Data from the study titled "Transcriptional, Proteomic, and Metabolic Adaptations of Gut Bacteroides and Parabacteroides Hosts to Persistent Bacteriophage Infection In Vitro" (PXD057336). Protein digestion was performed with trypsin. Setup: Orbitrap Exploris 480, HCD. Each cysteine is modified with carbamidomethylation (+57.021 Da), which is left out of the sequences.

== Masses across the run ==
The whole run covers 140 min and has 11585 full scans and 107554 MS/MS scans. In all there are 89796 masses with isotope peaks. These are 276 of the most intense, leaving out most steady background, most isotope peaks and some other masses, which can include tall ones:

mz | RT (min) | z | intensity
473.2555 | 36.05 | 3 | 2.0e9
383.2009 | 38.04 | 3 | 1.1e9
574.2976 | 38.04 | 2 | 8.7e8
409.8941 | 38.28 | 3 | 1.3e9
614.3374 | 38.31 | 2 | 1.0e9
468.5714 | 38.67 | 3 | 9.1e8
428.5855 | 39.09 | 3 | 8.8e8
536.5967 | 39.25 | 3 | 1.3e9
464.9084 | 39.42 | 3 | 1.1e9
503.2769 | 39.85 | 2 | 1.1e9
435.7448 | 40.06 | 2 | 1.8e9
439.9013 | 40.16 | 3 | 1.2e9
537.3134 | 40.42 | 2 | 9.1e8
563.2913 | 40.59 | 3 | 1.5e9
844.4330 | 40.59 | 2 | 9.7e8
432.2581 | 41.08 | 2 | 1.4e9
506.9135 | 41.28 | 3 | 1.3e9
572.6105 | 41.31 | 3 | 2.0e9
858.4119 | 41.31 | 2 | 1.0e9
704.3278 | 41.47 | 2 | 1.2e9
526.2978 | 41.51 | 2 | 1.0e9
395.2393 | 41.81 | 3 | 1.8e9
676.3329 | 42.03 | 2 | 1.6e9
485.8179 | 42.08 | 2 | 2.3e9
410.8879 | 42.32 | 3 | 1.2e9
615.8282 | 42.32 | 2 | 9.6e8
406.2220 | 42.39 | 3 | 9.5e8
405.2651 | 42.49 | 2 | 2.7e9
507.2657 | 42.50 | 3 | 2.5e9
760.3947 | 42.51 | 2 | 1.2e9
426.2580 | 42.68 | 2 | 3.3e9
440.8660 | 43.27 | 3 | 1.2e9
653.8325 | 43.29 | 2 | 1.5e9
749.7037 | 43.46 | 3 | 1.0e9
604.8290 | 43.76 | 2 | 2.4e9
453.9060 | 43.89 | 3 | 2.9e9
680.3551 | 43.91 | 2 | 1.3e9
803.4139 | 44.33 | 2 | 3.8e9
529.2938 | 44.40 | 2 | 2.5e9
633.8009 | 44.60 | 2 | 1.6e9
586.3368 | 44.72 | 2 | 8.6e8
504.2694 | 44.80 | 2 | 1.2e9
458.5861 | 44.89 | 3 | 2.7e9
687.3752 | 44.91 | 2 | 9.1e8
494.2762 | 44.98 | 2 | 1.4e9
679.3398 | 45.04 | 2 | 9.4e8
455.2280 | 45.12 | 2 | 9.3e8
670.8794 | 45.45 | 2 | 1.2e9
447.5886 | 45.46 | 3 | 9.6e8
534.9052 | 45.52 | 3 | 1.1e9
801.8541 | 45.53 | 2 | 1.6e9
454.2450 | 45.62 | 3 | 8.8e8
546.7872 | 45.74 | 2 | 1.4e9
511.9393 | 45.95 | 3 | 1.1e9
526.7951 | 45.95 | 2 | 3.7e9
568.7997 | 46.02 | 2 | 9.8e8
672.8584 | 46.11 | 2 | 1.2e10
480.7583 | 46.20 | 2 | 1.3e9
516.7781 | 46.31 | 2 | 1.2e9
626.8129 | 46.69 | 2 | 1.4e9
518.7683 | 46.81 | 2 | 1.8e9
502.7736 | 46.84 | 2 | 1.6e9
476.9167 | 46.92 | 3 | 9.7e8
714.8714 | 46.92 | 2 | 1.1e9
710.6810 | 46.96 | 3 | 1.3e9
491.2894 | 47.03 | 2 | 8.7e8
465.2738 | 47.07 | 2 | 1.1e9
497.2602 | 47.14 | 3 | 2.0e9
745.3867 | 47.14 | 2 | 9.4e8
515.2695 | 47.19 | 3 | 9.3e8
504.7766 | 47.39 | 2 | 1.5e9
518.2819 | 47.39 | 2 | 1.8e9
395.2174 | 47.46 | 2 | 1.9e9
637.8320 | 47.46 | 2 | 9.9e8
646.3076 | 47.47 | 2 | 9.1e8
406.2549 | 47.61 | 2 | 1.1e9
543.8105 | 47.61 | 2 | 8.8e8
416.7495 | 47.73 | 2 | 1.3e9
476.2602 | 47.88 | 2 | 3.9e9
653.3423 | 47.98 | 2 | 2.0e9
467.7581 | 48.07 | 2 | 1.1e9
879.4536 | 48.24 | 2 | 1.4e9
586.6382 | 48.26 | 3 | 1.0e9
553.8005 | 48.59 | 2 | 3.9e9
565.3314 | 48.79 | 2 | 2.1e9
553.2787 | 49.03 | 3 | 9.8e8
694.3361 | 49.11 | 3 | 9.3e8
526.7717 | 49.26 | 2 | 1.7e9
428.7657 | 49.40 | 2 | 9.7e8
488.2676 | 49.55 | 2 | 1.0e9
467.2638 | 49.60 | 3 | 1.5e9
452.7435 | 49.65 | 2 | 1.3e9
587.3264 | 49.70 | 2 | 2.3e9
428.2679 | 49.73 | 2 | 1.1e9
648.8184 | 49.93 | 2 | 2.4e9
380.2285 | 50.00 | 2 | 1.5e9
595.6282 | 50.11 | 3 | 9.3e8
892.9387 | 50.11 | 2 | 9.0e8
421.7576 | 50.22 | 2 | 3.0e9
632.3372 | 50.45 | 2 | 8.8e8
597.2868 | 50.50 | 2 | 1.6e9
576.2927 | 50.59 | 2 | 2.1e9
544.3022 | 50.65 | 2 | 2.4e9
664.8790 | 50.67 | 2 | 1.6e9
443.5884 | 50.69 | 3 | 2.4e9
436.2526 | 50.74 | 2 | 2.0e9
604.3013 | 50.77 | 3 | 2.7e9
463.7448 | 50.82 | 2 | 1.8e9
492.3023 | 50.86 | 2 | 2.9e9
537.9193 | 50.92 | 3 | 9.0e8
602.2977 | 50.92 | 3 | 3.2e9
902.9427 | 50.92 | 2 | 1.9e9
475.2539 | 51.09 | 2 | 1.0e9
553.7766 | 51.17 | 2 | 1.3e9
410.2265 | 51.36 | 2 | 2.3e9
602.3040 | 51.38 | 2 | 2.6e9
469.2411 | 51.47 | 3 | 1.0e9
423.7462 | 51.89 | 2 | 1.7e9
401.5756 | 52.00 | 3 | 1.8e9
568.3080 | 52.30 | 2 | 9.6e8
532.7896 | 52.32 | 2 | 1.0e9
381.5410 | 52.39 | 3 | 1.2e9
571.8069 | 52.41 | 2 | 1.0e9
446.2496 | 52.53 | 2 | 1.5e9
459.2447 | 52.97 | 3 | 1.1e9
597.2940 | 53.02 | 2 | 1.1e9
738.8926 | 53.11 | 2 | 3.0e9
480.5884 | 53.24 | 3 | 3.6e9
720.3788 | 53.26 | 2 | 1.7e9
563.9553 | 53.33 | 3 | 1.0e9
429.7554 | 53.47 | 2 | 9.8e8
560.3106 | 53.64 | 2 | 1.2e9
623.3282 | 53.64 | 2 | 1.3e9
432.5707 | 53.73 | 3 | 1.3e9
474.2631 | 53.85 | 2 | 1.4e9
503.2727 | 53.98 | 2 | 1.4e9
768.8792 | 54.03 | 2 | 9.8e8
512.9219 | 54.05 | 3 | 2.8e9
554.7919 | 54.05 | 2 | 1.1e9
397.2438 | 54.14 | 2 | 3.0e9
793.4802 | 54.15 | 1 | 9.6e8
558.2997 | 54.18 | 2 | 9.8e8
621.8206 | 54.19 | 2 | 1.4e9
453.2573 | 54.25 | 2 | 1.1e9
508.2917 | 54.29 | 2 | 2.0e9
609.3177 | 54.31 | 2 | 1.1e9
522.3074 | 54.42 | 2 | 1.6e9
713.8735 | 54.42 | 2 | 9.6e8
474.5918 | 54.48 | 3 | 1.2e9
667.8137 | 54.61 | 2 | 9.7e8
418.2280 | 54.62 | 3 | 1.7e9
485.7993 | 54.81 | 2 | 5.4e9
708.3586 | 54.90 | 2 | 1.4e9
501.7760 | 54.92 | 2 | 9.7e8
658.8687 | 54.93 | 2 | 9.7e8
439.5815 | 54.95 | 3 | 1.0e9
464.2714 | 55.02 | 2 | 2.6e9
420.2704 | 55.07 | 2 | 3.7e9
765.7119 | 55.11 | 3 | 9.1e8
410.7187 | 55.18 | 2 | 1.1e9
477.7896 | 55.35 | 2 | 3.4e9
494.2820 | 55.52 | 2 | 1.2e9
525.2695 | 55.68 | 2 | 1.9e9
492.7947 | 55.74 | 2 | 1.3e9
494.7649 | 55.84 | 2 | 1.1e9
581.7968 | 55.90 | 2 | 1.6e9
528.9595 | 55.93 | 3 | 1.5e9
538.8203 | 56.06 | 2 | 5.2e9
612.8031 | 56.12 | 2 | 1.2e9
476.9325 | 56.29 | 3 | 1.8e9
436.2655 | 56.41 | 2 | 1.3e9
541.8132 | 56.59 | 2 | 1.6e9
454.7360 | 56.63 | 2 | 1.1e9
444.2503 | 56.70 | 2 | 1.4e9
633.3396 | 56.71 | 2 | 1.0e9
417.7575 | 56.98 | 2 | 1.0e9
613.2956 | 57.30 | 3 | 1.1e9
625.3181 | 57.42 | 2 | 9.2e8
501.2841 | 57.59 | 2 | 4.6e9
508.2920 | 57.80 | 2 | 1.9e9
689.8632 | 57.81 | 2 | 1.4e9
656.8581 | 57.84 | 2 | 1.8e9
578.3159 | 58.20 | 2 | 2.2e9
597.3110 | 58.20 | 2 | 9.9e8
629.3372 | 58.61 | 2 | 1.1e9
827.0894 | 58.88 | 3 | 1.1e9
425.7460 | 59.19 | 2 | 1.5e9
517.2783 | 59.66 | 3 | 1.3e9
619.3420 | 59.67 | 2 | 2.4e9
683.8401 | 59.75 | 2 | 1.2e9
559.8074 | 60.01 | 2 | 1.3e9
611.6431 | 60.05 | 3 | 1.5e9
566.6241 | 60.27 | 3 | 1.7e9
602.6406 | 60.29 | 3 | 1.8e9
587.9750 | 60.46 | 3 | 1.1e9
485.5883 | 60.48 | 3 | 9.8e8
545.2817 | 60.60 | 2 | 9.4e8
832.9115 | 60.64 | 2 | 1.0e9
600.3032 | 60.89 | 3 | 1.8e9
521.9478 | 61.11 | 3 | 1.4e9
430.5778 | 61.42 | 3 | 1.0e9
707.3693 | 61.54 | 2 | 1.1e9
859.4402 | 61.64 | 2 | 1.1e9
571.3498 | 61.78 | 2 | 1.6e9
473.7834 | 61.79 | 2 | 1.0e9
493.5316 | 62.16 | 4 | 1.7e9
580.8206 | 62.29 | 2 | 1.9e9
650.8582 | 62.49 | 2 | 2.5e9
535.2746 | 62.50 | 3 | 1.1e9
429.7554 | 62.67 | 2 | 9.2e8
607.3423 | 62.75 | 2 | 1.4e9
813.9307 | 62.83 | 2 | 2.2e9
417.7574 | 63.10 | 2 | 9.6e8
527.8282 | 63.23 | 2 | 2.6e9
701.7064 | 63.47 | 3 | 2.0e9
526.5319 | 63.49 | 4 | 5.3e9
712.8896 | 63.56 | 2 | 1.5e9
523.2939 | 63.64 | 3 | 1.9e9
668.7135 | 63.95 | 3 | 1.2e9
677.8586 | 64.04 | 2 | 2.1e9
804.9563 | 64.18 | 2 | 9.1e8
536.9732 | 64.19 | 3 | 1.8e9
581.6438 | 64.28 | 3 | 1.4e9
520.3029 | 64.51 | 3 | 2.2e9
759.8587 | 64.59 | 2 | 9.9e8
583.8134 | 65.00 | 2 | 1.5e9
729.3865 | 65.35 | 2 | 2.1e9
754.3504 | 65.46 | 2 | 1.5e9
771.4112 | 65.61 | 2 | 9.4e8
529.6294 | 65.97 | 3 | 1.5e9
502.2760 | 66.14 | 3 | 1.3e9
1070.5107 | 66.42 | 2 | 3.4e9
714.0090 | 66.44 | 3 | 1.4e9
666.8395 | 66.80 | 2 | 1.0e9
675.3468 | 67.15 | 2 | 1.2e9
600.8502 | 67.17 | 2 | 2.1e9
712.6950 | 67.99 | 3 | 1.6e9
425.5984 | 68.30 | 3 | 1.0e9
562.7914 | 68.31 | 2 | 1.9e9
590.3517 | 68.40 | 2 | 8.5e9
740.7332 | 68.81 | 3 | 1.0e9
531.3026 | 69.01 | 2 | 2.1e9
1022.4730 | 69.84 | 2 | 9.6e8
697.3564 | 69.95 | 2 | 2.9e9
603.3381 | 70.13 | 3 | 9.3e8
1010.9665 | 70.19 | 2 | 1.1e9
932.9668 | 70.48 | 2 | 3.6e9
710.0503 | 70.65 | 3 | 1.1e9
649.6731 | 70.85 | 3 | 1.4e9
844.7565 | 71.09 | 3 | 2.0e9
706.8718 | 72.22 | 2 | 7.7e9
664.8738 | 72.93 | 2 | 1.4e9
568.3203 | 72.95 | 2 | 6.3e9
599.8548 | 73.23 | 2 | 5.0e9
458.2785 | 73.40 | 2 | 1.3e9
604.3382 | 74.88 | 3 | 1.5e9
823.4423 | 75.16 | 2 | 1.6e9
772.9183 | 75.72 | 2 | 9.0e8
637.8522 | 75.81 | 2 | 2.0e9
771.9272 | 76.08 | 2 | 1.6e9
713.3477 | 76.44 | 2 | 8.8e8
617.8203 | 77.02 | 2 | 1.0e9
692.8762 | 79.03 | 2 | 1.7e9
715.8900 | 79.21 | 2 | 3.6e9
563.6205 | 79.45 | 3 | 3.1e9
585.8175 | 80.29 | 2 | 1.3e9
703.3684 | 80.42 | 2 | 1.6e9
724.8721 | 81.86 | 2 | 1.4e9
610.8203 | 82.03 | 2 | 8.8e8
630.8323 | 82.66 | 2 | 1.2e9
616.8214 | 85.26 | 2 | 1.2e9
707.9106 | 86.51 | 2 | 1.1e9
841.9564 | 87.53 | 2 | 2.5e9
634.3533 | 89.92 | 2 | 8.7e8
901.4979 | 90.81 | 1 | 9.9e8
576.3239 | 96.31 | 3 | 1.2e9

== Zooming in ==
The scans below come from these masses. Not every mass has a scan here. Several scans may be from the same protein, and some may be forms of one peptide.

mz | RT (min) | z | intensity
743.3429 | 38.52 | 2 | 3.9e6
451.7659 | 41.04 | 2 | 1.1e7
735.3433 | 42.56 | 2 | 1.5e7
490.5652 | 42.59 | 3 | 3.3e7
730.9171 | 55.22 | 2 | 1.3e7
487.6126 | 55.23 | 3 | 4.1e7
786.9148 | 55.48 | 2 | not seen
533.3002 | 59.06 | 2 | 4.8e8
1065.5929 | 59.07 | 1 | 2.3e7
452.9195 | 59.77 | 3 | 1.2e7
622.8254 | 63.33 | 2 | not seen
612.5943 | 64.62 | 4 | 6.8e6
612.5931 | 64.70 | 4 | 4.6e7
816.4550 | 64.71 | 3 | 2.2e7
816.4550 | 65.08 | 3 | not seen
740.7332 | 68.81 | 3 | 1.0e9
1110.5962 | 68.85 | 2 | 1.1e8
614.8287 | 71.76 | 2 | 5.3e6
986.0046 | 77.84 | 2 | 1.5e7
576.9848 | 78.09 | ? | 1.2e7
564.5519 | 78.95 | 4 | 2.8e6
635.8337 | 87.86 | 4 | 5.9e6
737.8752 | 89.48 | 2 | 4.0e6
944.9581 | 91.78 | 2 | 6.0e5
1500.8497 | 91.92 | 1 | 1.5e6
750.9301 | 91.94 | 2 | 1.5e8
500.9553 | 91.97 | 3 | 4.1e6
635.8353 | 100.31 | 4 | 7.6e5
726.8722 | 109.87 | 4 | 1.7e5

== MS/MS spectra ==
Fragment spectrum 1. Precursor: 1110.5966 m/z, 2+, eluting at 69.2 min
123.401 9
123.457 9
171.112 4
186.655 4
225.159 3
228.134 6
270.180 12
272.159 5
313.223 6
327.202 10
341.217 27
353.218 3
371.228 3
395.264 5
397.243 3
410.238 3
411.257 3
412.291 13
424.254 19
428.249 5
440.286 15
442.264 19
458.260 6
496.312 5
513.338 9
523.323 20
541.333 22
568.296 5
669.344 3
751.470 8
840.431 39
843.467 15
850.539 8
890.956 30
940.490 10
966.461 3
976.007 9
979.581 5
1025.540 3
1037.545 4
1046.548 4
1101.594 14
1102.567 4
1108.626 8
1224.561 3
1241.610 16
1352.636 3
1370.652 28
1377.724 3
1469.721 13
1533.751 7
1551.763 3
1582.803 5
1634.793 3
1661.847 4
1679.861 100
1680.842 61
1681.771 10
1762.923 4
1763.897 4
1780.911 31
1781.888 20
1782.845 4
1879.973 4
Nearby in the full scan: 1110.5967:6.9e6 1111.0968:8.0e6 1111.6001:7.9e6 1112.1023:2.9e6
Labelled peaks:
458.26 → y4
843.47 → y7 +TQR
1241.61 → y11
1370.65 → y12 +E
1469.72 → y13 +V
1582.80 → y14 +L
1679.86 → y15 +P
840.43 → y15 2+
1780.91 → y16 +T
890.96 → y16 2+
1879.97 → y17 +V
940.49 → y17 2+
976.01 → y18 2+ +A
1025.54 → y19 2+ +V
171.11 → b2 +LG
270.18 → b3 +V
341.22 → b4 +A
440.29 → b5 +V
541.33 → b6 +T
751.47 → b8 +PL
850.54 → b9 +V
979.58 → b10 +E
1108.63 → b11 +E
1377.72 → b14 +PGD
1762.92 → b17 +TQR
1037.55 → b20 2+ +PVD
1352.64 → y12-H2O
1661.85 → y15-H2O
523.32 → b6-H2O
313.22 → a4
412.29 → a5
513.34 → a6
1101.59 → prec-H2O 2+
228.13 → GVA internal
272.16 → AVT internal
327.20 → GVAV internal
371.23 → VAVT internal
411.26 → VTPL internal
568.30 → PLVEE internal
Proposed sequence: LGVAVTPLVEEPGDTQRPVDK
Reliability: 99%
Alternative assignments: -

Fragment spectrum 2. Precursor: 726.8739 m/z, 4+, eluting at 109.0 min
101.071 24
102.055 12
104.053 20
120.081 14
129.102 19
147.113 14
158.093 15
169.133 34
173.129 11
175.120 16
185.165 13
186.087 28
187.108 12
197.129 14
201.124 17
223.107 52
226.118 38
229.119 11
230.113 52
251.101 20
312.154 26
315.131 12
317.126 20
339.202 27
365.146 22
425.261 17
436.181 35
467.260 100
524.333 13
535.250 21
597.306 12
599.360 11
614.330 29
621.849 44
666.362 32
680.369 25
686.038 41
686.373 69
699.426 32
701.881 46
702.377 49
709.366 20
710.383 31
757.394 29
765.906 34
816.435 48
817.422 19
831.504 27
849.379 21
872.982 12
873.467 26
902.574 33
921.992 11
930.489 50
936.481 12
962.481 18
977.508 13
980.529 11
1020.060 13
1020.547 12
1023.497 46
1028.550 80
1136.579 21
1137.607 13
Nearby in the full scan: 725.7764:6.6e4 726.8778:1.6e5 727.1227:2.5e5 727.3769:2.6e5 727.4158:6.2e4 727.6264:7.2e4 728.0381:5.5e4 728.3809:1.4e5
Labelled peaks:
175.12 → y1 +R
425.26 → y3 +HI
524.33 → y4 +V
831.50 → y7 +HAV
666.36 → y12 2+
701.88 → y13 2+ +A
765.91 → y14 2+ +Q
816.44 → y15 2+ +T
872.98 → y16 2+ +L
930.49 → y17 2+ +D
1028.55 → y19 2+ +PV
686.04 → y19 3+
251.10 → b2 +SY
365.15 → b3 +N
436.18 → b4 +A
535.25 → b5 +V
849.38 → b8 +DAQ
158.09 → y1-NH3
339.20 → y6-NH3 2+
621.85 → y11-H2O 2+
757.39 → y14-NH3 2+
921.99 → y17-NH3 2+
223.11 → a2
169.13 → PV-CO internal
186.09 → NA internal
187.11 → SV internal
197.13 → PV internal
201.12 → DL-CO internal
226.12 → QP internal
229.12 → DL internal
230.11 → TQ internal
312.15 → PVD internal
315.13 → DAQ internal
101.07 → Imm-Q
102.06 → Imm-E
686.37 → y19 3+ 13C
702.38 → y13 2+ 13C
Proposed sequence: SYNAVDAQPVDLTQAAENSVHAVVHIR
Reliability: 99%
Alternative assignments: -

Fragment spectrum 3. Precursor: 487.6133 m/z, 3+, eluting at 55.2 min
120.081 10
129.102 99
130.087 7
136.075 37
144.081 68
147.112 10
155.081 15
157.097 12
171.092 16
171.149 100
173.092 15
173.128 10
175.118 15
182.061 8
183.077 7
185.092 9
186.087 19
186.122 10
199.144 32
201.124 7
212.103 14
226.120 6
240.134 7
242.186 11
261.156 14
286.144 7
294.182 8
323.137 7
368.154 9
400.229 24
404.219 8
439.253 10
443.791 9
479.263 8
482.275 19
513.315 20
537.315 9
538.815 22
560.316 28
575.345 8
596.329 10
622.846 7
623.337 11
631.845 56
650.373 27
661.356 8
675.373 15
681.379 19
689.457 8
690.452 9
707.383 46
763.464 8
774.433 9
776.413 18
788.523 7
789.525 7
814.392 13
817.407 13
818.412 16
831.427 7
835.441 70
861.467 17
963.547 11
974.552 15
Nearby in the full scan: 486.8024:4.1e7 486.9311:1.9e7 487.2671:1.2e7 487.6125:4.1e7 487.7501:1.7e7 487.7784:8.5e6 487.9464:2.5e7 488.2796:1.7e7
Labelled peaks:
175.12 → y1 +R
560.32 → y5
707.38 → y6 +F
835.44 → y7 +Q
963.55 → y8 +K
482.28 → y8 2+
538.82 → y9 2+ +L
596.33 → y10 2+ +D
631.85 → y11 2+ +A
681.38 → y12 2+ +V
199.14 → b2 +VV
818.41 → y7-NH3
622.85 → y11-H2O 2+
623.34 → y11-NH3 2+
171.15 → a2
242.19 → a3
173.13 → TV-CO internal
201.12 → TV internal
120.08 → Imm-F
Proposed sequence: VVADLKQFGTVQR
Reliability: 99%
Alternative assignments: -
Probable second peptide in the scan: EAANVPNIHLPQR, charge 3, m/z 486.93; its peaks: y3 400.23, y4 513.32, y5 650.37, y8 974.55

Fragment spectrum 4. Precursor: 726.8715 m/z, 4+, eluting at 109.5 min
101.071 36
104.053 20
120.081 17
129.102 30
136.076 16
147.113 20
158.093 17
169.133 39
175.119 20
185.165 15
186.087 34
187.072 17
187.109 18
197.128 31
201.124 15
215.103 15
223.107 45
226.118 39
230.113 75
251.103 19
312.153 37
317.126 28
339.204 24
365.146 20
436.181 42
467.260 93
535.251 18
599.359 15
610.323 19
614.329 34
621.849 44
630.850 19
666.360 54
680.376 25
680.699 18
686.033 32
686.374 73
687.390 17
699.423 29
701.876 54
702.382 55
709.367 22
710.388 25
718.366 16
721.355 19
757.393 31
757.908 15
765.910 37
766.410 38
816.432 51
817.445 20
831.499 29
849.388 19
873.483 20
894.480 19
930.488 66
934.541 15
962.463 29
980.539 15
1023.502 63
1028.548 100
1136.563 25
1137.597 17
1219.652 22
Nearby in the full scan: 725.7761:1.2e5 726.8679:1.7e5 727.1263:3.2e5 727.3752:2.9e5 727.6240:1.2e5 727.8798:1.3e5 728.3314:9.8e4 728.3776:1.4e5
The same precursor as scan 2. Recurring here: that scan's y7, y12 2+, y13 2+, y14 2+, y15 2+, y17 2+, y19 2+ and y19 3+.
Labelled peaks:
175.12 → y1 +R
831.50 → y7
630.85 → y11 2+
666.36 → y12 2+ +A
701.88 → y13 2+ +A
765.91 → y14 2+ +Q
816.43 → y15 2+ +T
930.49 → y17 2+ +DL
1028.55 → y19 2+ +PV
686.03 → y19 3+
251.10 → b2 +SY
365.15 → b3 +N
436.18 → b4 +A
535.25 → b5 +V
158.09 → y1-NH3
339.20 → y6-NH3 2+
757.39 → y14-NH3 2+
223.11 → a2
312.15 → PVD internal
101.07 → Imm-Q
136.08 → Imm-Y
686.37 → y19 3+ 13C
702.38 → y13 2+ 13C
766.41 → y14 2+ 13C
Proposed sequence: SYNAVDAQPVDLTQAAENSVHAVVHIR
Reliability: 99%
Alternative assignments: -

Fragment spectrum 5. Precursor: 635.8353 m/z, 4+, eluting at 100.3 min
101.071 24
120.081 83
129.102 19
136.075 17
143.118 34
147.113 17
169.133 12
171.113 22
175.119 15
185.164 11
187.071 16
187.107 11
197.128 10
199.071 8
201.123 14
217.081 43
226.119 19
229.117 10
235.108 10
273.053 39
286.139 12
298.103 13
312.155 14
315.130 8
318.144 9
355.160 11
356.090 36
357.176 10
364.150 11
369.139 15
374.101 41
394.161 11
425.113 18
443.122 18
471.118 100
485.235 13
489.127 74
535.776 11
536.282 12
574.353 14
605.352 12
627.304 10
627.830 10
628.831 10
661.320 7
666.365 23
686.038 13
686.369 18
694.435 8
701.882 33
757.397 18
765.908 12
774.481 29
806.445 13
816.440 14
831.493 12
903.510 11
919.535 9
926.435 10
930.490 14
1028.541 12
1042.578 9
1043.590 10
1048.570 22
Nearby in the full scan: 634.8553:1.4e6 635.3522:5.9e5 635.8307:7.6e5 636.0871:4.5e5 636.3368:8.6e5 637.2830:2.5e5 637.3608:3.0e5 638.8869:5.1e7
Relative to scan 4, the neutral mass is about 364.14 Da lighter. Shared peaks include scan 4's y7, y12 2+, y13 2+, y14 2+, y15 2+, y17 2+, y19 2+ and y19 3+. Moved by the same mass: that scan's b5 to 171.11 (b2 here).
Labelled peaks:
175.12 → y1 +R
694.44 → y6
831.49 → y7 +H
666.37 → y12 2+
701.88 → y13 2+ +A
765.91 → y14 2+ +Q
816.44 → y15 2+ +T
930.49 → y17 2+ +DL
1028.54 → y19 2+ +PV
686.04 → y19 3+
171.11 → b2 +AV
286.14 → b3 +D
357.18 → b4 +A
485.24 → b5 +Q
757.40 → y14-NH3 2+
143.12 → a2
312.16 → PVD internal
315.13 → DAQ internal
101.07 → Imm-Q
686.37 → y19 3+ 13C
Proposed sequence: AVDAQPVDLTQAAENSVHAVVHIR
Reliability: 99%
Alternative assignments: -

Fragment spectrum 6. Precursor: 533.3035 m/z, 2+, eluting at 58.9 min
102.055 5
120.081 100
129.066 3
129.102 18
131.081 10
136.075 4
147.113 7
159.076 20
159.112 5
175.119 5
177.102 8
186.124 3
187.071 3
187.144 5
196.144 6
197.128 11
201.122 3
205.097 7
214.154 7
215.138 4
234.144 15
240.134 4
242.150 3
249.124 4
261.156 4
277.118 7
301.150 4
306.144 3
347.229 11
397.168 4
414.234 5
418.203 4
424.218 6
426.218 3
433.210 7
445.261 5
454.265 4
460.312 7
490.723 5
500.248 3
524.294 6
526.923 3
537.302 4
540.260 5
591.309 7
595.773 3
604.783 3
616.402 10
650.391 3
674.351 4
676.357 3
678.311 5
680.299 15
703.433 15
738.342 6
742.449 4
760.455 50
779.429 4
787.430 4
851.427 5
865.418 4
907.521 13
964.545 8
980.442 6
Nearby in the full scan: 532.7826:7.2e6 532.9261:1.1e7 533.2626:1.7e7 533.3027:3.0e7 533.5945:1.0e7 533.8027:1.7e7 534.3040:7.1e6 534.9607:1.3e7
Labelled peaks:
147.11 → y1 +K
234.14 → y2 +S
347.23 → y3 +I
460.31 → y4 +I
616.40 → y6 +GV
703.43 → y7 +S
760.46 → y8 +G
907.52 → y9 +F
454.27 → y9 2+
964.55 → y10 +G
159.08 → b2 +TG
306.14 → b3 +F
129.10 → y1-H2O
742.45 → y8-H2O
445.26 → y9-H2O 2+
131.08 → a2
524.29 → prec-H2O 2+
177.10 → GF-CO internal
201.12 → IS internal
205.10 → GF internal
301.15 → GSGV internal
120.08 → Imm-F
Proposed sequence: TGFGSGVIISK
Reliability: 90%
Alternative assignments: -
Probable second peptide in the scan: QIFEVDGKFDNER, charge 3, m/z 532.93; its peaks: y1 175.12, b2 242.15, y3 418.20, y5 680.30, y7 865.42, y8 980.44

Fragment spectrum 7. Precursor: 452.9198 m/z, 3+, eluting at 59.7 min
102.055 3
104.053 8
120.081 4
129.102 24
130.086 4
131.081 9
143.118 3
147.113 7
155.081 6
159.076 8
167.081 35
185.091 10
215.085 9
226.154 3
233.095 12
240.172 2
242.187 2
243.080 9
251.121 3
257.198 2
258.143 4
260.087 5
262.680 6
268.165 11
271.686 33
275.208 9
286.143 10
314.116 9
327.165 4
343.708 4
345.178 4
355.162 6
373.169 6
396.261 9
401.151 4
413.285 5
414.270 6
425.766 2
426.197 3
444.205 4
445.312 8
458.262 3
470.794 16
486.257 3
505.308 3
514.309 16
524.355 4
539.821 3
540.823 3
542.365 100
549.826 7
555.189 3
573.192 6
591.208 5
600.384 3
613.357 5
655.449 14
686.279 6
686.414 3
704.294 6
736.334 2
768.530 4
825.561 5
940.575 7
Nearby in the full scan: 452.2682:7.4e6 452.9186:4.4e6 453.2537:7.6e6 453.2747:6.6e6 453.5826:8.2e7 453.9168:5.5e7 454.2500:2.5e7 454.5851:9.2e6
Labelled peaks:
147.11 → y1 +K
600.38 → y5
425.77 → y7 2+ +HL
539.82 → y9 2+ +ID
613.36 → y10 2+ +F
129.10 → y1-H2O
130.09 → y1-NH3
251.12 → a2
104.05 → Imm-M
120.08 → Imm-F
Proposed sequence: MFIDHLSPLRK
Reliability: 80%
Alternative assignments: MFIDHISPLRK (confidence 10%)

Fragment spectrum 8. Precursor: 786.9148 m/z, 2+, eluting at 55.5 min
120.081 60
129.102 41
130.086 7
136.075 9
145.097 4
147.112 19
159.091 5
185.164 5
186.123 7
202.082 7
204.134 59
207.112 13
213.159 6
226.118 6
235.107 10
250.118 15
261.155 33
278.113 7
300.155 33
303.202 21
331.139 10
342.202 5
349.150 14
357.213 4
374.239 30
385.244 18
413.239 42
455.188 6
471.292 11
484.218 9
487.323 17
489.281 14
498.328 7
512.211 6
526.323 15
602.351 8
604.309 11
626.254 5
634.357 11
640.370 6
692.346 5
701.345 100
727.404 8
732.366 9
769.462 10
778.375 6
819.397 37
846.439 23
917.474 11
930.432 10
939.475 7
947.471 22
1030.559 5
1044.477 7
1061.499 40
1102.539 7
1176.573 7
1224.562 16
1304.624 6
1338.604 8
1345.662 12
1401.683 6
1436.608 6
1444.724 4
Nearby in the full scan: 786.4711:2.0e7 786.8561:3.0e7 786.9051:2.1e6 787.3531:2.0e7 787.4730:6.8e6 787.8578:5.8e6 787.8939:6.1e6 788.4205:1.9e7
Labelled peaks:
147.11 → y1 +K
374.24 → y3 +NL
471.29 → y4 +P
634.36 → y5 +Y
846.44 → y7 +PD
917.47 → y8 +A
1030.56 → y9 +I
1345.66 → y12 +AED
1444.72 → y13 +V
727.40 → b7
939.48 → b9 +PD
1102.54 → b10 +Y
129.10 → y1-H2O
130.09 → y1-NH3
357.21 → y3-NH3
732.37 → y6-NH3
136.08 → Imm-Y
Proposed sequence: KVAEDIAPDYPNLK
Reliability: 98%
Alternative assignments: -

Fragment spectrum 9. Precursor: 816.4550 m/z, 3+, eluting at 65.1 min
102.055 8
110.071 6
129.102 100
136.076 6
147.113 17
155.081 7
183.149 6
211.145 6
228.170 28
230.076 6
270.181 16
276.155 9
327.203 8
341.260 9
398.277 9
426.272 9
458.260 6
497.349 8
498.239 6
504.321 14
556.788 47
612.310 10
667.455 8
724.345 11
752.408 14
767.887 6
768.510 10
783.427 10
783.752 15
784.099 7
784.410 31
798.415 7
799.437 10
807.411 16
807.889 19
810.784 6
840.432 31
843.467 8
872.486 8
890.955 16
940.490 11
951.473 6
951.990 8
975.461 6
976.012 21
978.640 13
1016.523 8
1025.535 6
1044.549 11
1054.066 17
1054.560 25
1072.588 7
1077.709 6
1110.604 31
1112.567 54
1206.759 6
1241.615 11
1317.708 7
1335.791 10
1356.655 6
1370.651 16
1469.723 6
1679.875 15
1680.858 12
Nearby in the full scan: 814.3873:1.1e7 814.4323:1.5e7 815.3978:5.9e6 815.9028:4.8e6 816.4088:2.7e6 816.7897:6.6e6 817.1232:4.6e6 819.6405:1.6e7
Against scan 1, the neutral mass is about 227.16 Da heavier. Recurring here: scan 1's y12, y13, y15, y15 2+, y16 2+, y17 2+, y18 2+ and y19 2+. Moved by the same mass: that scan's b2 to 398.28 (b4 here), b3 to 497.35 (b5 here), b5 to 667.46 (b7 here), b6 to 768.51 (b8 here), b8 to 978.64 (b10 here).
Labelled peaks:
147.11 → y1 +K
458.26 → y4 +PVD
843.47 → y7 +TQR
1112.57 → y10 +PGD
556.79 → y10 2+
1241.62 → y11 +E
1370.65 → y12 +E
1469.72 → y13 +V
1679.88 → y15 +PL
840.43 → y15 2+
890.96 → y16 2+ +T
940.49 → y17 2+ +V
976.01 → y18 2+ +A
1025.54 → y19 2+ +V
1054.07 → y20 2+ +G
1110.60 → y21 2+ +L
228.17 → b2 +VK
341.26 → b3 +L
398.28 → b4 +G
497.35 → b5 +V
667.46 → b7 +AV
768.51 → b8 +T
978.64 → b10 +PL
1077.71 → b11 +V
1206.76 → b12 +E
1335.79 → b13 +E
129.10 → y1-H2O
612.31 → y11-H2O 2+
1016.52 → y19-H2O 2+
211.15 → b2-NH3
810.78 → prec-NH3 3+
155.08 → PG internal
270.18 → LGV internal
327.20 → GVAV internal
102.06 → Imm-E
1054.56 → y20 2+ 13C
Proposed sequence: VKLGVAVTPLVEEPGDTQRPVDK
Reliability: 99%
Alternative assignments: -

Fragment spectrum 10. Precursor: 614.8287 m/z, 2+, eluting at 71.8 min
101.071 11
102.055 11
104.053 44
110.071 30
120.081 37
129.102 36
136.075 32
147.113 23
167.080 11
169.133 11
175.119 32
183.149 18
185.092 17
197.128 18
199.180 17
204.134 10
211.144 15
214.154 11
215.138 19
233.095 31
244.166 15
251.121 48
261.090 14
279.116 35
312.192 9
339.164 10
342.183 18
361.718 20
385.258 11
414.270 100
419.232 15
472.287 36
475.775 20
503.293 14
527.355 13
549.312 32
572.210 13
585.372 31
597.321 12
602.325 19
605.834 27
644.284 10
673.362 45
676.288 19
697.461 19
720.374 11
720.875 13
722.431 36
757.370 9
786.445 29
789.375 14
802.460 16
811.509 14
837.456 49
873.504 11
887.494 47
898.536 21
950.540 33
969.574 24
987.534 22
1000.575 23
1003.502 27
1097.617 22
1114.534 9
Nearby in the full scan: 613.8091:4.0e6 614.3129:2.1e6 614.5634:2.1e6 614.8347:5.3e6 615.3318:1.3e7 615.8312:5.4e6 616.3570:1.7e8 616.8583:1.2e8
Labelled peaks:
175.12 → y1 +R
385.26 → y3 +PL
472.29 → y4 +S
585.37 → y5 +L
722.43 → y6 +H
361.72 → y6 2+
837.46 → y7 +D
419.23 → y7 2+
950.54 → y8 +I
475.78 → y8 2+
1097.62 → y9 +F
549.31 → y9 2+
279.12 → b2 +MF
644.28 → b5 +IDH
757.37 → b6 +L
251.12 → a2
104.05 → Imm-M
110.07 → Imm-H
120.08 → Imm-F
Proposed sequence: MFIDHLSPLR
Reliability: 90%
Alternative assignments: MFIDHISPLR (confidence 10%)
Probable second peptide in the scan: MPLTIAAADAVR, charge 2, m/z 614.84; its peaks: b3 342.18, y6 602.33, y7 673.36, y8 786.45, y9 887.49, y10 1000.58

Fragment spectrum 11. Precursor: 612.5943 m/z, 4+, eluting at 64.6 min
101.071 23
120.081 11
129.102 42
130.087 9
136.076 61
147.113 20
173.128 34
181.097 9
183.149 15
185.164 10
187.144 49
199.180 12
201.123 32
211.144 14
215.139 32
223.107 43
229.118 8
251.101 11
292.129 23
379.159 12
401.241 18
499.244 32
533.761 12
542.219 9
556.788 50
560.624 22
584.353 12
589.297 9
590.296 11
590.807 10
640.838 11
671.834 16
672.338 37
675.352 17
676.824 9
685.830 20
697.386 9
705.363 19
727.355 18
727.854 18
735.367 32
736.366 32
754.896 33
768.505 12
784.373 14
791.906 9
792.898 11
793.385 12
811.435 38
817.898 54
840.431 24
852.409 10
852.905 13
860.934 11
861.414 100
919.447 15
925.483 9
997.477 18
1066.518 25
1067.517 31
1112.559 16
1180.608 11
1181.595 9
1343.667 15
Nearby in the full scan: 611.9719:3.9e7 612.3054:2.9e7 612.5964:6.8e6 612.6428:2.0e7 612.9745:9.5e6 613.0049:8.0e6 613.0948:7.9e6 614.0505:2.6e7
The same neutral mass as scan 9, at another charge and at about the same time. The peaks in common include that scan's y1, y10, y10 2+ and y15 2+.
Labelled peaks:
147.11 → y1 +K
1112.56 → y10
556.79 → y10 2+
685.83 → y12 2+ +EE
735.37 → y13 2+ +V
791.91 → y14 2+ +L
840.43 → y15 2+ +P
560.62 → y15 3+
129.10 → y1-H2O
130.09 → y1-NH3
676.82 → y12-H2O 2+
211.14 → b2-NH3
101.07 → Imm-Q
Proposed sequence: VKLGVAVTPLVEEPGDTQRPVDK
Reliability: 90%
Alternative assignments: -

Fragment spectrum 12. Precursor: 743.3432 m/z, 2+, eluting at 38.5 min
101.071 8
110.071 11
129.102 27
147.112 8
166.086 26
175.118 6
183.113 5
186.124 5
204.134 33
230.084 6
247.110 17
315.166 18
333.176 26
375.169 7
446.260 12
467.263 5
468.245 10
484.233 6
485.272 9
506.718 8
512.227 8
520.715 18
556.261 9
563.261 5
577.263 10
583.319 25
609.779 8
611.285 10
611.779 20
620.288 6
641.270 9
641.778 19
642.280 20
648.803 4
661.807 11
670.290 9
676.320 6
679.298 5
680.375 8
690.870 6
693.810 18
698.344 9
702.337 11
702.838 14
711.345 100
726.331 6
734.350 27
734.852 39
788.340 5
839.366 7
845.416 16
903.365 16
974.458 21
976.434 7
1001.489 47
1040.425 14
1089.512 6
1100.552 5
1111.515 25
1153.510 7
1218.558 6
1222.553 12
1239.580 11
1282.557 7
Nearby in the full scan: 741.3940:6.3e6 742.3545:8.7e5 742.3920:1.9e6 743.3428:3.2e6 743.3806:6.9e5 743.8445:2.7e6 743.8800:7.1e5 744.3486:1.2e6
Labelled peaks:
147.11 → y1 +K
204.13 → y2 +G
333.18 → y3 +E
446.26 → y4 +L
583.32 → y5 +H
698.34 → y6 +D
845.42 → y7 +F
974.46 → y8 +E
1111.52 → y9 +H
556.26 → y9 2+
1239.58 → y10 +Q
620.29 → y10 2+
693.81 → y11 2+ +M[+15.9949]
247.11 → b2 +VM[+15.9949]
375.17 → b3 +Q
512.23 → b4 +H
641.27 → b5 +E
788.34 → b6 +F
903.37 → b7 +D
1040.43 → b8 +H
520.72 → b8 2+
1153.51 → b9 +L
577.26 → b9 2+
1282.56 → b10 +E
641.78 → b10 2+
670.29 → b11 2+ +G
129.10 → y1-H2O
186.12 → y2-H2O
315.17 → y3-H2O
1222.55 → y10-NH3
611.29 → y10-H2O 2+
611.78 → y10-NH3 2+
661.81 → y11-CH4SO 2+
183.11 → b2-CH4SO
839.37 → b7-CH4SO
1089.51 → b9-CH4SO
1218.56 → b10-CH4SO
484.23 → a4
711.35 → prec-CH4SO 2+
101.07 → Imm-Q
110.07 → Imm-H
642.28 → b10 2+ 13C
Proposed sequence: VM[+15.9949]QHEFDHLEGK
Reliability: 99%
Alternative assignments: -

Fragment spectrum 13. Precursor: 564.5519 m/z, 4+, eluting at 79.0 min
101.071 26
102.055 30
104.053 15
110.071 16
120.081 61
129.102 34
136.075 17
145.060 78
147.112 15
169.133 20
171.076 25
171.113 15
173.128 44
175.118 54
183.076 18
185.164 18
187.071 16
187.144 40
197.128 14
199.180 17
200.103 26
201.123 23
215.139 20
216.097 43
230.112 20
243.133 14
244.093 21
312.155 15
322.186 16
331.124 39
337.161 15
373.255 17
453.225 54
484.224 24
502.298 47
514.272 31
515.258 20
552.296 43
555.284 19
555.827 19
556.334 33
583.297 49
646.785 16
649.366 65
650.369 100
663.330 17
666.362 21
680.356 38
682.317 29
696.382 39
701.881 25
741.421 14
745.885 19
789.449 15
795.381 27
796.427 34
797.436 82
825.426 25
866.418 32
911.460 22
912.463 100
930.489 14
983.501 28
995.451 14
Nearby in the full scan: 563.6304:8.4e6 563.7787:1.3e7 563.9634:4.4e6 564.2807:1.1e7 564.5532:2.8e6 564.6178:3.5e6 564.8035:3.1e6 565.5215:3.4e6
Compared with scan 5, this peptide measures about 285.13 Da lighter. Shared peaks include that scan's y1, y12 2+, y13 2+ and y17 2+. Shifted by that mass: that scan's b5 to 200.10 (b2 here).
Labelled peaks:
175.12 → y1 +R
666.36 → y12 2+
701.88 → y13 2+ +A
930.49 → y17 2+
200.10 → b2 +AQ
183.08 → b2-NH3
101.07 → Imm-Q
102.06 → Imm-E
110.07 → Imm-H
Proposed sequence: AQPVDLTQAAENSVHAVVHIR
Reliability: 80%
Alternative assignments: something else (confidence 20%)

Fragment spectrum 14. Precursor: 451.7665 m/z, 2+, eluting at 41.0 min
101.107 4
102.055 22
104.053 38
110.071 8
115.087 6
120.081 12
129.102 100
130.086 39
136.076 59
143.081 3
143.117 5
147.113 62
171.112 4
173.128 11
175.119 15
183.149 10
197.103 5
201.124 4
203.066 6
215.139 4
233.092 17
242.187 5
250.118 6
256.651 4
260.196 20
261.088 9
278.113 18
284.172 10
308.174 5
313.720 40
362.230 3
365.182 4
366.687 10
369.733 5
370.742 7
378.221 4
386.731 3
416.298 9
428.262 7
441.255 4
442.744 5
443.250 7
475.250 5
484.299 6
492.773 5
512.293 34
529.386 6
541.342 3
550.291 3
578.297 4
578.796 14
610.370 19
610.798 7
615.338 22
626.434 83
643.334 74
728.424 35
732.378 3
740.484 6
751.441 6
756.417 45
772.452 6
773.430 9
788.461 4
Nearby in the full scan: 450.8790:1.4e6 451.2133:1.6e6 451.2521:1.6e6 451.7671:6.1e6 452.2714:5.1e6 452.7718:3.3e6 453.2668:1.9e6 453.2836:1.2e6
Labelled peaks:
147.11 → y1 +K
260.20 → y2 +L
441.26 → b4
512.29 → b5 +A
256.65 → b5 2+
643.33 → b6 +M
756.42 → b7 +L
129.10 → y1-H2O
130.09 → y1-NH3
242.19 → y2-H2O
197.10 → b2-NH3
484.30 → a5
615.34 → a6
728.42 → a7
443.25 → prec-NH3 2+
101.11 → Imm-K
104.05 → Imm-M
Proposed sequence: GRLNAMLK
Reliability: 95%
Alternative assignments: -

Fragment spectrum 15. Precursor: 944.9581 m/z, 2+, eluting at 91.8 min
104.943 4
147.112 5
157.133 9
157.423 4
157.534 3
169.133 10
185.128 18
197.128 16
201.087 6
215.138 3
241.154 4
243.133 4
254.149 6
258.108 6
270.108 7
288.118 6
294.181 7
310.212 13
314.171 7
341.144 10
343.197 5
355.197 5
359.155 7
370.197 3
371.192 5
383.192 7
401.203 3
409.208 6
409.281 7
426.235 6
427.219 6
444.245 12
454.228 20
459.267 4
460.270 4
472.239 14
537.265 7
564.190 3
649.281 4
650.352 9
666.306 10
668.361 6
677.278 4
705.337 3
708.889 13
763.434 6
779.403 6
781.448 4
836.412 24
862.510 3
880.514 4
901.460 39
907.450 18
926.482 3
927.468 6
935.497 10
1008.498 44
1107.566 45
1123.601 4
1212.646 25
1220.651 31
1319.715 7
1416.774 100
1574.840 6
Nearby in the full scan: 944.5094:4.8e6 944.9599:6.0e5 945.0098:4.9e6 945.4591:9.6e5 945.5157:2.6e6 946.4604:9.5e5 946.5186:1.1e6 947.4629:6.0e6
Labelled peaks:
147.11 → y1 +K
705.34 → y7
901.46 → y9 +PV
1212.65 → y12 +PTI
243.13 → b2 +IE
677.28 → b6
215.14 → a2
649.28 → a6
Proposed sequence: IEGDDFPTIPVGDSDALK
Reliability: 90%
Alternative assignments: -

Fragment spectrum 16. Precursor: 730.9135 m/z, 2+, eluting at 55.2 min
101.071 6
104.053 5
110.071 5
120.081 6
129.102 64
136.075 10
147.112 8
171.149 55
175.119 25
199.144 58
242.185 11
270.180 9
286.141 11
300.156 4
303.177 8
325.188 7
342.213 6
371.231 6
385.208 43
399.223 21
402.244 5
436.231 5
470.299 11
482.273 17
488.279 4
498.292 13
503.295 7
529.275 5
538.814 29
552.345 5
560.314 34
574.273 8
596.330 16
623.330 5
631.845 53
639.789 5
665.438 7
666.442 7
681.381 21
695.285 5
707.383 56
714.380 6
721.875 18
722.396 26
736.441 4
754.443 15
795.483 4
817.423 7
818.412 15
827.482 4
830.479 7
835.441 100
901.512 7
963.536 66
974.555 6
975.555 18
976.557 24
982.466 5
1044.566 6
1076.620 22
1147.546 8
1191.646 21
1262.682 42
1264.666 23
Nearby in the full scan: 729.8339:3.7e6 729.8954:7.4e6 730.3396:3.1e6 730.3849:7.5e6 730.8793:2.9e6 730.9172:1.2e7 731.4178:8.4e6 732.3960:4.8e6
The same neutral mass as scan 3, in a different charge state and at about the same time. The peaks in common include scan 3's y6, y7, y8, y8 2+, y9 2+, y10 2+, y11 2+ and y12 2+.
Labelled peaks:
175.12 → y1 +R
303.18 → y2 +Q
402.24 → y3 +V
503.30 → y4 +T
560.31 → y5 +G
707.38 → y6 +F
835.44 → y7 +Q
963.54 → y8 +K
482.27 → y8 2+
1076.62 → y9 +L
538.81 → y9 2+
1191.65 → y10 +D
596.33 → y10 2+
1262.68 → y11 +A
631.85 → y11 2+
681.38 → y12 2+ +V
199.14 → b2 +VV
270.18 → b3 +A
385.21 → b4 +D
498.29 → b5 +L
754.44 → b7 +KQ
901.51 → b8 +F
817.42 → y7-H2O
818.41 → y7-NH3
623.33 → y11-NH3 2+
736.44 → b7-H2O
171.15 → a2
242.19 → a3
470.30 → a5
722.40 → prec-NH3 2+
286.14 → VAD internal
300.16 → ADL internal
399.22 → VADL internal
101.07 → Imm-Q
120.08 → Imm-F
Proposed sequence: VVADLKQFGTVQR
Reliability: 99%
Alternative assignments: -

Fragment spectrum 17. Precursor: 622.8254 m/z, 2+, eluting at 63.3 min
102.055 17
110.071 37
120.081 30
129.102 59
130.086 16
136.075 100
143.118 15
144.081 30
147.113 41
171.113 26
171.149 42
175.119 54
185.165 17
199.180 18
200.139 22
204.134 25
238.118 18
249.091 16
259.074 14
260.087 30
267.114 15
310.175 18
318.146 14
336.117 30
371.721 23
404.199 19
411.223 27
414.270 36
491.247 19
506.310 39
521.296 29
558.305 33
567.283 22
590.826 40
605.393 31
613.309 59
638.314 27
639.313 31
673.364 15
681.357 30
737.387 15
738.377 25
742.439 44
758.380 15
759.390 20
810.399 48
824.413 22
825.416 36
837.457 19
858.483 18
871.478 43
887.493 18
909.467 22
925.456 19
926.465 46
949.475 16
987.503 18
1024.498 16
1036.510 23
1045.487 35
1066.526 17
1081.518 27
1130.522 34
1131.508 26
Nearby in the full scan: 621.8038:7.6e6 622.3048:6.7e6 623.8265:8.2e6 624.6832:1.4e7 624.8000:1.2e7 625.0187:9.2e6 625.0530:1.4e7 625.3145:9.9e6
Labelled peaks:
175.12 → y1 +R
837.46 → y7
267.11 → a2
590.83 → prec-CH4SO 2+
110.07 → Imm-H
120.08 → Imm-F
Proposed sequence: M[+15.9949]FIDHLSPLR
Reliability: 50%
Alternative assignments: M[+15.9949]FIDHISPLR (confidence 5%); something else (confidence 45%)
Probable second peptide in the scan: IGM[+15.9949]TSVFSAEGK, charge 2, m/z 621.80; its peaks: y1 147.11, b2 171.11, y2 204.13, b3 318.15, y5 491.25, y6 638.31, y7 737.39, y8 824.41, y9 925.46

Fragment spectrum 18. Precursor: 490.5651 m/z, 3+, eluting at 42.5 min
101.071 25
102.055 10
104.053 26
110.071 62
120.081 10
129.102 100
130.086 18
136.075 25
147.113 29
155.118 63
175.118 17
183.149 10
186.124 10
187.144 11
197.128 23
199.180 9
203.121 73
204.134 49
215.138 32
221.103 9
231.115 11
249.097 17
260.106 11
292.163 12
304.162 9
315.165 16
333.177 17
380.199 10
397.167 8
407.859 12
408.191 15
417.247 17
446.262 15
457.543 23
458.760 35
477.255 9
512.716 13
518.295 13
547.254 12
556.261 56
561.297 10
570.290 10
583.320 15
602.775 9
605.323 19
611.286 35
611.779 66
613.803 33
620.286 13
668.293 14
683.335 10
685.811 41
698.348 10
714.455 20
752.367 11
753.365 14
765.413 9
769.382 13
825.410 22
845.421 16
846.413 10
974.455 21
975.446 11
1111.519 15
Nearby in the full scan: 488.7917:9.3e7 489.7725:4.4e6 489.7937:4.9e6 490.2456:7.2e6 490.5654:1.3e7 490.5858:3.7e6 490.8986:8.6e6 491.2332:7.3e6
Against scan 12, the neutral mass is about 16.00 Da lighter. Recurring here: that scan's y4, y5, y6, y7, y8, y9, y9 2+ and y10 2+. Shifted by that mass, divided by the ion's charge: that scan's b2 to 231.12, b8 2+ to 512.72, y11 2+ to 685.81.
Labelled peaks:
147.11 → y1 +K
204.13 → y2 +G
333.18 → y3 +E
446.26 → y4 +L
583.32 → y5 +H
292.16 → y5 2+
698.35 → y6 +D
845.42 → y7 +F
974.46 → y8 +E
1111.52 → y9 +H
556.26 → y9 2+
620.29 → y10 2+ +Q
685.81 → y11 2+ +M
457.54 → y11 3+
231.12 → b2 +VM
512.72 → b8 2+
129.10 → y1-H2O
130.09 → y1-NH3
186.12 → y2-H2O
315.17 → y3-H2O
547.25 → y9-H2O 2+
611.29 → y10-H2O 2+
611.78 → y10-NH3 2+
203.12 → a2
260.11 → MQ internal
397.17 → MQH internal
101.07 → Imm-Q
102.06 → Imm-E
104.05 → Imm-M
110.07 → Imm-H
120.08 → Imm-F
Proposed sequence: VMQHEFDHLEGK
Reliability: 99%
Alternative assignments: -
Probable second peptide in the scan: ELSGEKGYSTLER, charge 3, m/z 490.25; its peaks: y1 175.12, y2 304.16, y3 417.25, y4 518.30, y5 605.32, y7 825.41

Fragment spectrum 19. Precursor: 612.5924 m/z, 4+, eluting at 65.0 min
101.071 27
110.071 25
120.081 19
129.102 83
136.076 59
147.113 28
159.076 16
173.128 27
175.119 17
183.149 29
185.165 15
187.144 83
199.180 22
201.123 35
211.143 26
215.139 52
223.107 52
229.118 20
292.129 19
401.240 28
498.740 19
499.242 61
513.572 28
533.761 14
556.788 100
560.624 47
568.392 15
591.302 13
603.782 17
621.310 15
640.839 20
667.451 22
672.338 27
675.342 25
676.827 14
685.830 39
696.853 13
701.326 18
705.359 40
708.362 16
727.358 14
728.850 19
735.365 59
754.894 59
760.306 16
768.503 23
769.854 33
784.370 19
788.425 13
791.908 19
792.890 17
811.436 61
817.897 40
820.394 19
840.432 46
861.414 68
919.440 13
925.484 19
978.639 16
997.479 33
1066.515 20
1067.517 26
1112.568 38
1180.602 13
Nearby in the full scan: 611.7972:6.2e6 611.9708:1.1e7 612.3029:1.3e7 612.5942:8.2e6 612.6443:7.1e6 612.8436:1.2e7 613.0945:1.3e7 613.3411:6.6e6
The same neutral mass as scan 9, in a different charge state and at about the same time. The peaks in common include that scan's b7, b8, b10, y1, y10, y10 2+ and y15 2+.
Labelled peaks:
147.11 → y1 +K
1112.57 → y10
556.79 → y10 2+
621.31 → y11 2+ +E
685.83 → y12 2+ +E
735.37 → y13 2+ +V
791.91 → y14 2+ +L
840.43 → y15 2+ +P
560.62 → y15 3+
667.45 → b7
768.50 → b8 +T
978.64 → b10 +PL
129.10 → y1-H2O
676.83 → y12-H2O 2+
211.14 → b2-NH3
101.07 → Imm-Q
Proposed sequence: VKLGVAVTPLVEEPGDTQRPVDK
Reliability: 90%
Alternative assignments: -

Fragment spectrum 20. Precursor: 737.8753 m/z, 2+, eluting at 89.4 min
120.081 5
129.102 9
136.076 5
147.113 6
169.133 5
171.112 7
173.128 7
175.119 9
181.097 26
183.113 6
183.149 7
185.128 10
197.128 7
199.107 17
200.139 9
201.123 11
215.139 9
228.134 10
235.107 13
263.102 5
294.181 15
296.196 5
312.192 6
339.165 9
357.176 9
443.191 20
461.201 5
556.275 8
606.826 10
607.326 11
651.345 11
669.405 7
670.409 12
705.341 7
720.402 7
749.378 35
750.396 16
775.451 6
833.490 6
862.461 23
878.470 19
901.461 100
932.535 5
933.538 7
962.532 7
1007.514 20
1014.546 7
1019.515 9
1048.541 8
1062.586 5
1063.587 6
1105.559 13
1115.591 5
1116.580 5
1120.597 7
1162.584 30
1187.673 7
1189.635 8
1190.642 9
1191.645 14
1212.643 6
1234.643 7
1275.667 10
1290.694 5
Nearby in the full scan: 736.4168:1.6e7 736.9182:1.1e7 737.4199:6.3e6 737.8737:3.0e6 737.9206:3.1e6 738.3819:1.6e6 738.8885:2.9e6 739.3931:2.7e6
Relative to scan 15, this peptide measures about 414.17 Da lighter. Shared peaks include scan 15's y1, y7, y9 and y12.
Labelled peaks:
147.11 → y1 +K
705.34 → y7
901.46 → y9 +PV
1014.55 → y10 +I
1115.59 → y11 +T
1212.64 → y12 +P
606.83 → y12 2+
263.10 → b2 +DF
461.20 → b4 +PT
129.10 → y1-H2O
443.19 → b4-H2O
556.28 → b5-H2O
235.11 → a2
294.18 → PTI-H2O internal
312.19 → PTI internal
120.08 → Imm-F
607.33 → y12 2+ 13C
Proposed sequence: DFPTIPVGDSDALK
Reliability: 90%
Alternative assignments: -

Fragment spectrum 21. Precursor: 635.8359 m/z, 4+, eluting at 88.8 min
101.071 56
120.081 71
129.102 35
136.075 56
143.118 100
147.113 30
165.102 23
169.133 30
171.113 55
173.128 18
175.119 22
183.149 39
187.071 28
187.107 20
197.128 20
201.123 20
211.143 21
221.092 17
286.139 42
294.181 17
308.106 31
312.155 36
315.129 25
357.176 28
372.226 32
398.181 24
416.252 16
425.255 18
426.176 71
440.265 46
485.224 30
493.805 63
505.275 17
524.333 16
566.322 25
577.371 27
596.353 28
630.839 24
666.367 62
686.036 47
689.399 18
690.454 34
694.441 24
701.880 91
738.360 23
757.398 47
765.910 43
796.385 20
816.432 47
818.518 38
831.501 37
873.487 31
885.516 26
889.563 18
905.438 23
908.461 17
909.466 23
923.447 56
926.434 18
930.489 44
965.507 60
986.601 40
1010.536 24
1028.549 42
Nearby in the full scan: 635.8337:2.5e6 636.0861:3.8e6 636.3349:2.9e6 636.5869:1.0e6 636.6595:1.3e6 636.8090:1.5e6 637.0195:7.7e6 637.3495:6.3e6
The same precursor as scan 5, but 11 min earlier. Recurring here: that scan's y7, y12 2+, y13 2+, y14 2+, y15 2+, y17 2+, y19 2+ and y19 3+.
Labelled peaks:
175.12 → y1 +R
524.33 → y4 +VHI
694.44 → y6 +AV
831.50 → y7 +H
416.25 → y7 2+
566.32 → y10 2+ +NSV
630.84 → y11 2+ +E
666.37 → y12 2+ +A
701.88 → y13 2+ +A
765.91 → y14 2+ +Q
816.43 → y15 2+ +T
930.49 → y17 2+ +DL
1028.55 → y19 2+ +PV
686.04 → y19 3+
171.11 → b2 +AV
286.14 → b3 +D
357.18 → b4 +A
796.39 → b8
909.47 → b9 +L
757.40 → y14-NH3 2+
143.12 → a2
312.16 → PVD internal
315.13 → DAQ internal
101.07 → Imm-Q
Proposed sequence: AVDAQPVDLTQAAENSVHAVVHIR
Reliability: 99%
Alternative assignments: -

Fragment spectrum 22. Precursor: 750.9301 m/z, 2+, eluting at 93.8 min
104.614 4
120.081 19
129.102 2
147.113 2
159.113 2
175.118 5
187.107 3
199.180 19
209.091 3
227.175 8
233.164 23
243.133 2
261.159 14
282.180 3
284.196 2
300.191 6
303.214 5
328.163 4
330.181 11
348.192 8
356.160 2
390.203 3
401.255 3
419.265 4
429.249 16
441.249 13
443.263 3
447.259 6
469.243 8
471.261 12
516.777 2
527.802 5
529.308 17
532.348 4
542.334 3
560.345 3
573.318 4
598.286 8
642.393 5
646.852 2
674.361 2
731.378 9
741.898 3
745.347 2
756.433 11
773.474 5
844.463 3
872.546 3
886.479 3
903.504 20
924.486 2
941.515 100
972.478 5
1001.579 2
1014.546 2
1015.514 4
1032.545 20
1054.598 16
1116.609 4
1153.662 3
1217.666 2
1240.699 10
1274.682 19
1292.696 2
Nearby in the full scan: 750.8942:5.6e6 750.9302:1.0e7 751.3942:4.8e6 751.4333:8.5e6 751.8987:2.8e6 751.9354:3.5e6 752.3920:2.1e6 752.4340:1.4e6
Labelled peaks:
147.11 → y1 +K
773.47 → y7
872.55 → y8 +V
1001.58 → y9 +E
1116.61 → y10 +D
1217.67 → y11 +T
1274.68 → y12 +G
227.18 → b2 +II
284.20 → b3 +G
129.10 → y1-H2O
199.18 → a2
Proposed sequence: IIGTDEVTDLALIK
Reliability: 90%
Alternative assignments: -
Probable second peptide in the scan: FLSVLPLGGNNITR, charge 2, m/z 750.93; its peaks: y1 175.12, b2 261.16, b3 348.19, b4 447.26, b5 560.35, y7 731.38, y8 844.46, y9 941.52, y10 1054.60, y11 1153.66, y12 1240.70

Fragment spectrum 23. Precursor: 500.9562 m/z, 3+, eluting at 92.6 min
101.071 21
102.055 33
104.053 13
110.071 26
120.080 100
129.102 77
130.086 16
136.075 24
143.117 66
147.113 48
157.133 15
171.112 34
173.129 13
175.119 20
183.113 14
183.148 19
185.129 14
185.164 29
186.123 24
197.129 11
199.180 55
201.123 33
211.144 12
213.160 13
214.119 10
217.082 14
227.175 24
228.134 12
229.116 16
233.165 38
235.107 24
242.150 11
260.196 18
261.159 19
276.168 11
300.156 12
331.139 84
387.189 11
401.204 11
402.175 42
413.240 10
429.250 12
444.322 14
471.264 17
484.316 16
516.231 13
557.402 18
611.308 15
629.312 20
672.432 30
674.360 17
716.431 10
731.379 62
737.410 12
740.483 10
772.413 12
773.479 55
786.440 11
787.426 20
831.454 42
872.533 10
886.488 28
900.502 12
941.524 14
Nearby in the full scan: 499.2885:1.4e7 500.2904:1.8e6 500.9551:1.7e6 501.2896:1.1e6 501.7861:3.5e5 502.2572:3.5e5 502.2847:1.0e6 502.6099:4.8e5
The same neutral mass as scan 22, at another charge. Shared peaks include scan 22's b2, y1, y7 and y8.
Labelled peaks:
147.11 → y1 +K
260.20 → y2 +I
444.32 → y4 +AL
557.40 → y5 +L
672.43 → y6 +D
773.48 → y7 +T
872.53 → y8 +V
227.18 → b2 +II
629.31 → b6
129.10 → y1-H2O
130.09 → y1-NH3
611.31 → b6-H2O
199.18 → a2
300.16 → DLA internal
387.19 → IGTD internal
401.20 → TDLA internal
413.24 → DLAL internal
102.06 → Imm-E
Proposed sequence: IIGTDEVTDLALIK
Reliability: 99%
Alternative assignments: -

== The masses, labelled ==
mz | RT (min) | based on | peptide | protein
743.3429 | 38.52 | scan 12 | VM[+15.9949]QHEFDHLEGK | def
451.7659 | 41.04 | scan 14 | GRLNAMLK | def
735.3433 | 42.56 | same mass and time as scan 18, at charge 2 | VMQHEFDHLEGK | def
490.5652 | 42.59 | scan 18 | VMQHEFDHLEGK | def
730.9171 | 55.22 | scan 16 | VVADLKQFGTVQR | PDZ domain-containing protein (A0A412XUF4)
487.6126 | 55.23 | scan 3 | VVADLKQFGTVQR | PDZ domain-containing protein (A0A412XUF4)
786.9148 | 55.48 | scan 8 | KVAEDIAPDYPNLK | def
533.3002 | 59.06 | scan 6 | TGFGSGVIISK | PDZ domain-containing protein (A0A412XUF4)
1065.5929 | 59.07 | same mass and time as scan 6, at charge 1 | TGFGSGVIISK | PDZ domain-containing protein (A0A412XUF4)
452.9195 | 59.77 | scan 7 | MFIDHLSPLRK (I or L uncertain) | def
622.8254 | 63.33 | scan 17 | M[+15.9949]FIDHLSPLR (uncertain) | def, if the peptide is right
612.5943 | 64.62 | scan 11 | VKLGVAVTPLVEEPGDTQRPVDK | PDZ domain-containing protein (A0A412XUF4)
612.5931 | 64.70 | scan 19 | VKLGVAVTPLVEEPGDTQRPVDK | PDZ domain-containing protein (A0A412XUF4)
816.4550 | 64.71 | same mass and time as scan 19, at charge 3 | VKLGVAVTPLVEEPGDTQRPVDK | PDZ domain-containing protein (A0A412XUF4)
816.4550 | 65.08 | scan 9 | VKLGVAVTPLVEEPGDTQRPVDK | PDZ domain-containing protein (A0A412XUF4)
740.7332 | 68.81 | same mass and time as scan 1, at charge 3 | LGVAVTPLVEEPGDTQRPVDK | PDZ domain-containing protein (A0A412XUF4)
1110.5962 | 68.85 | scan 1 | LGVAVTPLVEEPGDTQRPVDK | PDZ domain-containing protein (A0A412XUF4)
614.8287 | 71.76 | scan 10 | MFIDHLSPLR | def
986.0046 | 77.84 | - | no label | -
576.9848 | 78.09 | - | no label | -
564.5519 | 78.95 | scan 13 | AQPVDLTQAAENSVHAVVHIR (uncertain) | PDZ domain-containing protein (A0A412XUF4), if the peptide is right
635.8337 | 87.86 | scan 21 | AVDAQPVDLTQAAENSVHAVVHIR | PDZ domain-containing protein (A0A412XUF4)
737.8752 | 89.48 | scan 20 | DFPTIPVGDSDALK | PDZ domain-containing protein (A0A412XUF4)
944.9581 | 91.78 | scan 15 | IEGDDFPTIPVGDSDALK | PDZ domain-containing protein (A0A412XUF4)
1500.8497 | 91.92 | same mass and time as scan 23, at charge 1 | IIGTDEVTDLALIK | PDZ domain-containing protein (A0A412XUF4)
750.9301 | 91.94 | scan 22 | IIGTDEVTDLALIK | PDZ domain-containing protein (A0A412XUF4)
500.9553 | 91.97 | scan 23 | IIGTDEVTDLALIK | PDZ domain-containing protein (A0A412XUF4)
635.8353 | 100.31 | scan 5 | AVDAQPVDLTQAAENSVHAVVHIR | PDZ domain-containing protein (A0A412XUF4)
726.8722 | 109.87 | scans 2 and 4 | SYNAVDAQPVDLTQAAENSVHAVVHIR | PDZ domain-containing protein (A0A412XUF4)

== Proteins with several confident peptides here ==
- Scans 1, 2, 3, 4, 5, 6, 9, 11, 15, 16, 19, 20, 21, 22 and 23: 9 peptides of PDZ domain-containing protein (DWW10_21410, A0A412XUF4, Bacteroides intestinalis). These scans cover residues 56-82, 123-133, 164-195 and 291-326 of its 524 residues. Scan 13 may belong here too.
- Scans 7, 8, 10, 12, 14 and 18: 5 peptides of Peptide deformylase (def, A0A412XPQ1, Bacteroides intestinalis). These scans cover residues 15-28, 137-159 and 164-171 of its 184 residues. Scan 17 may belong here too.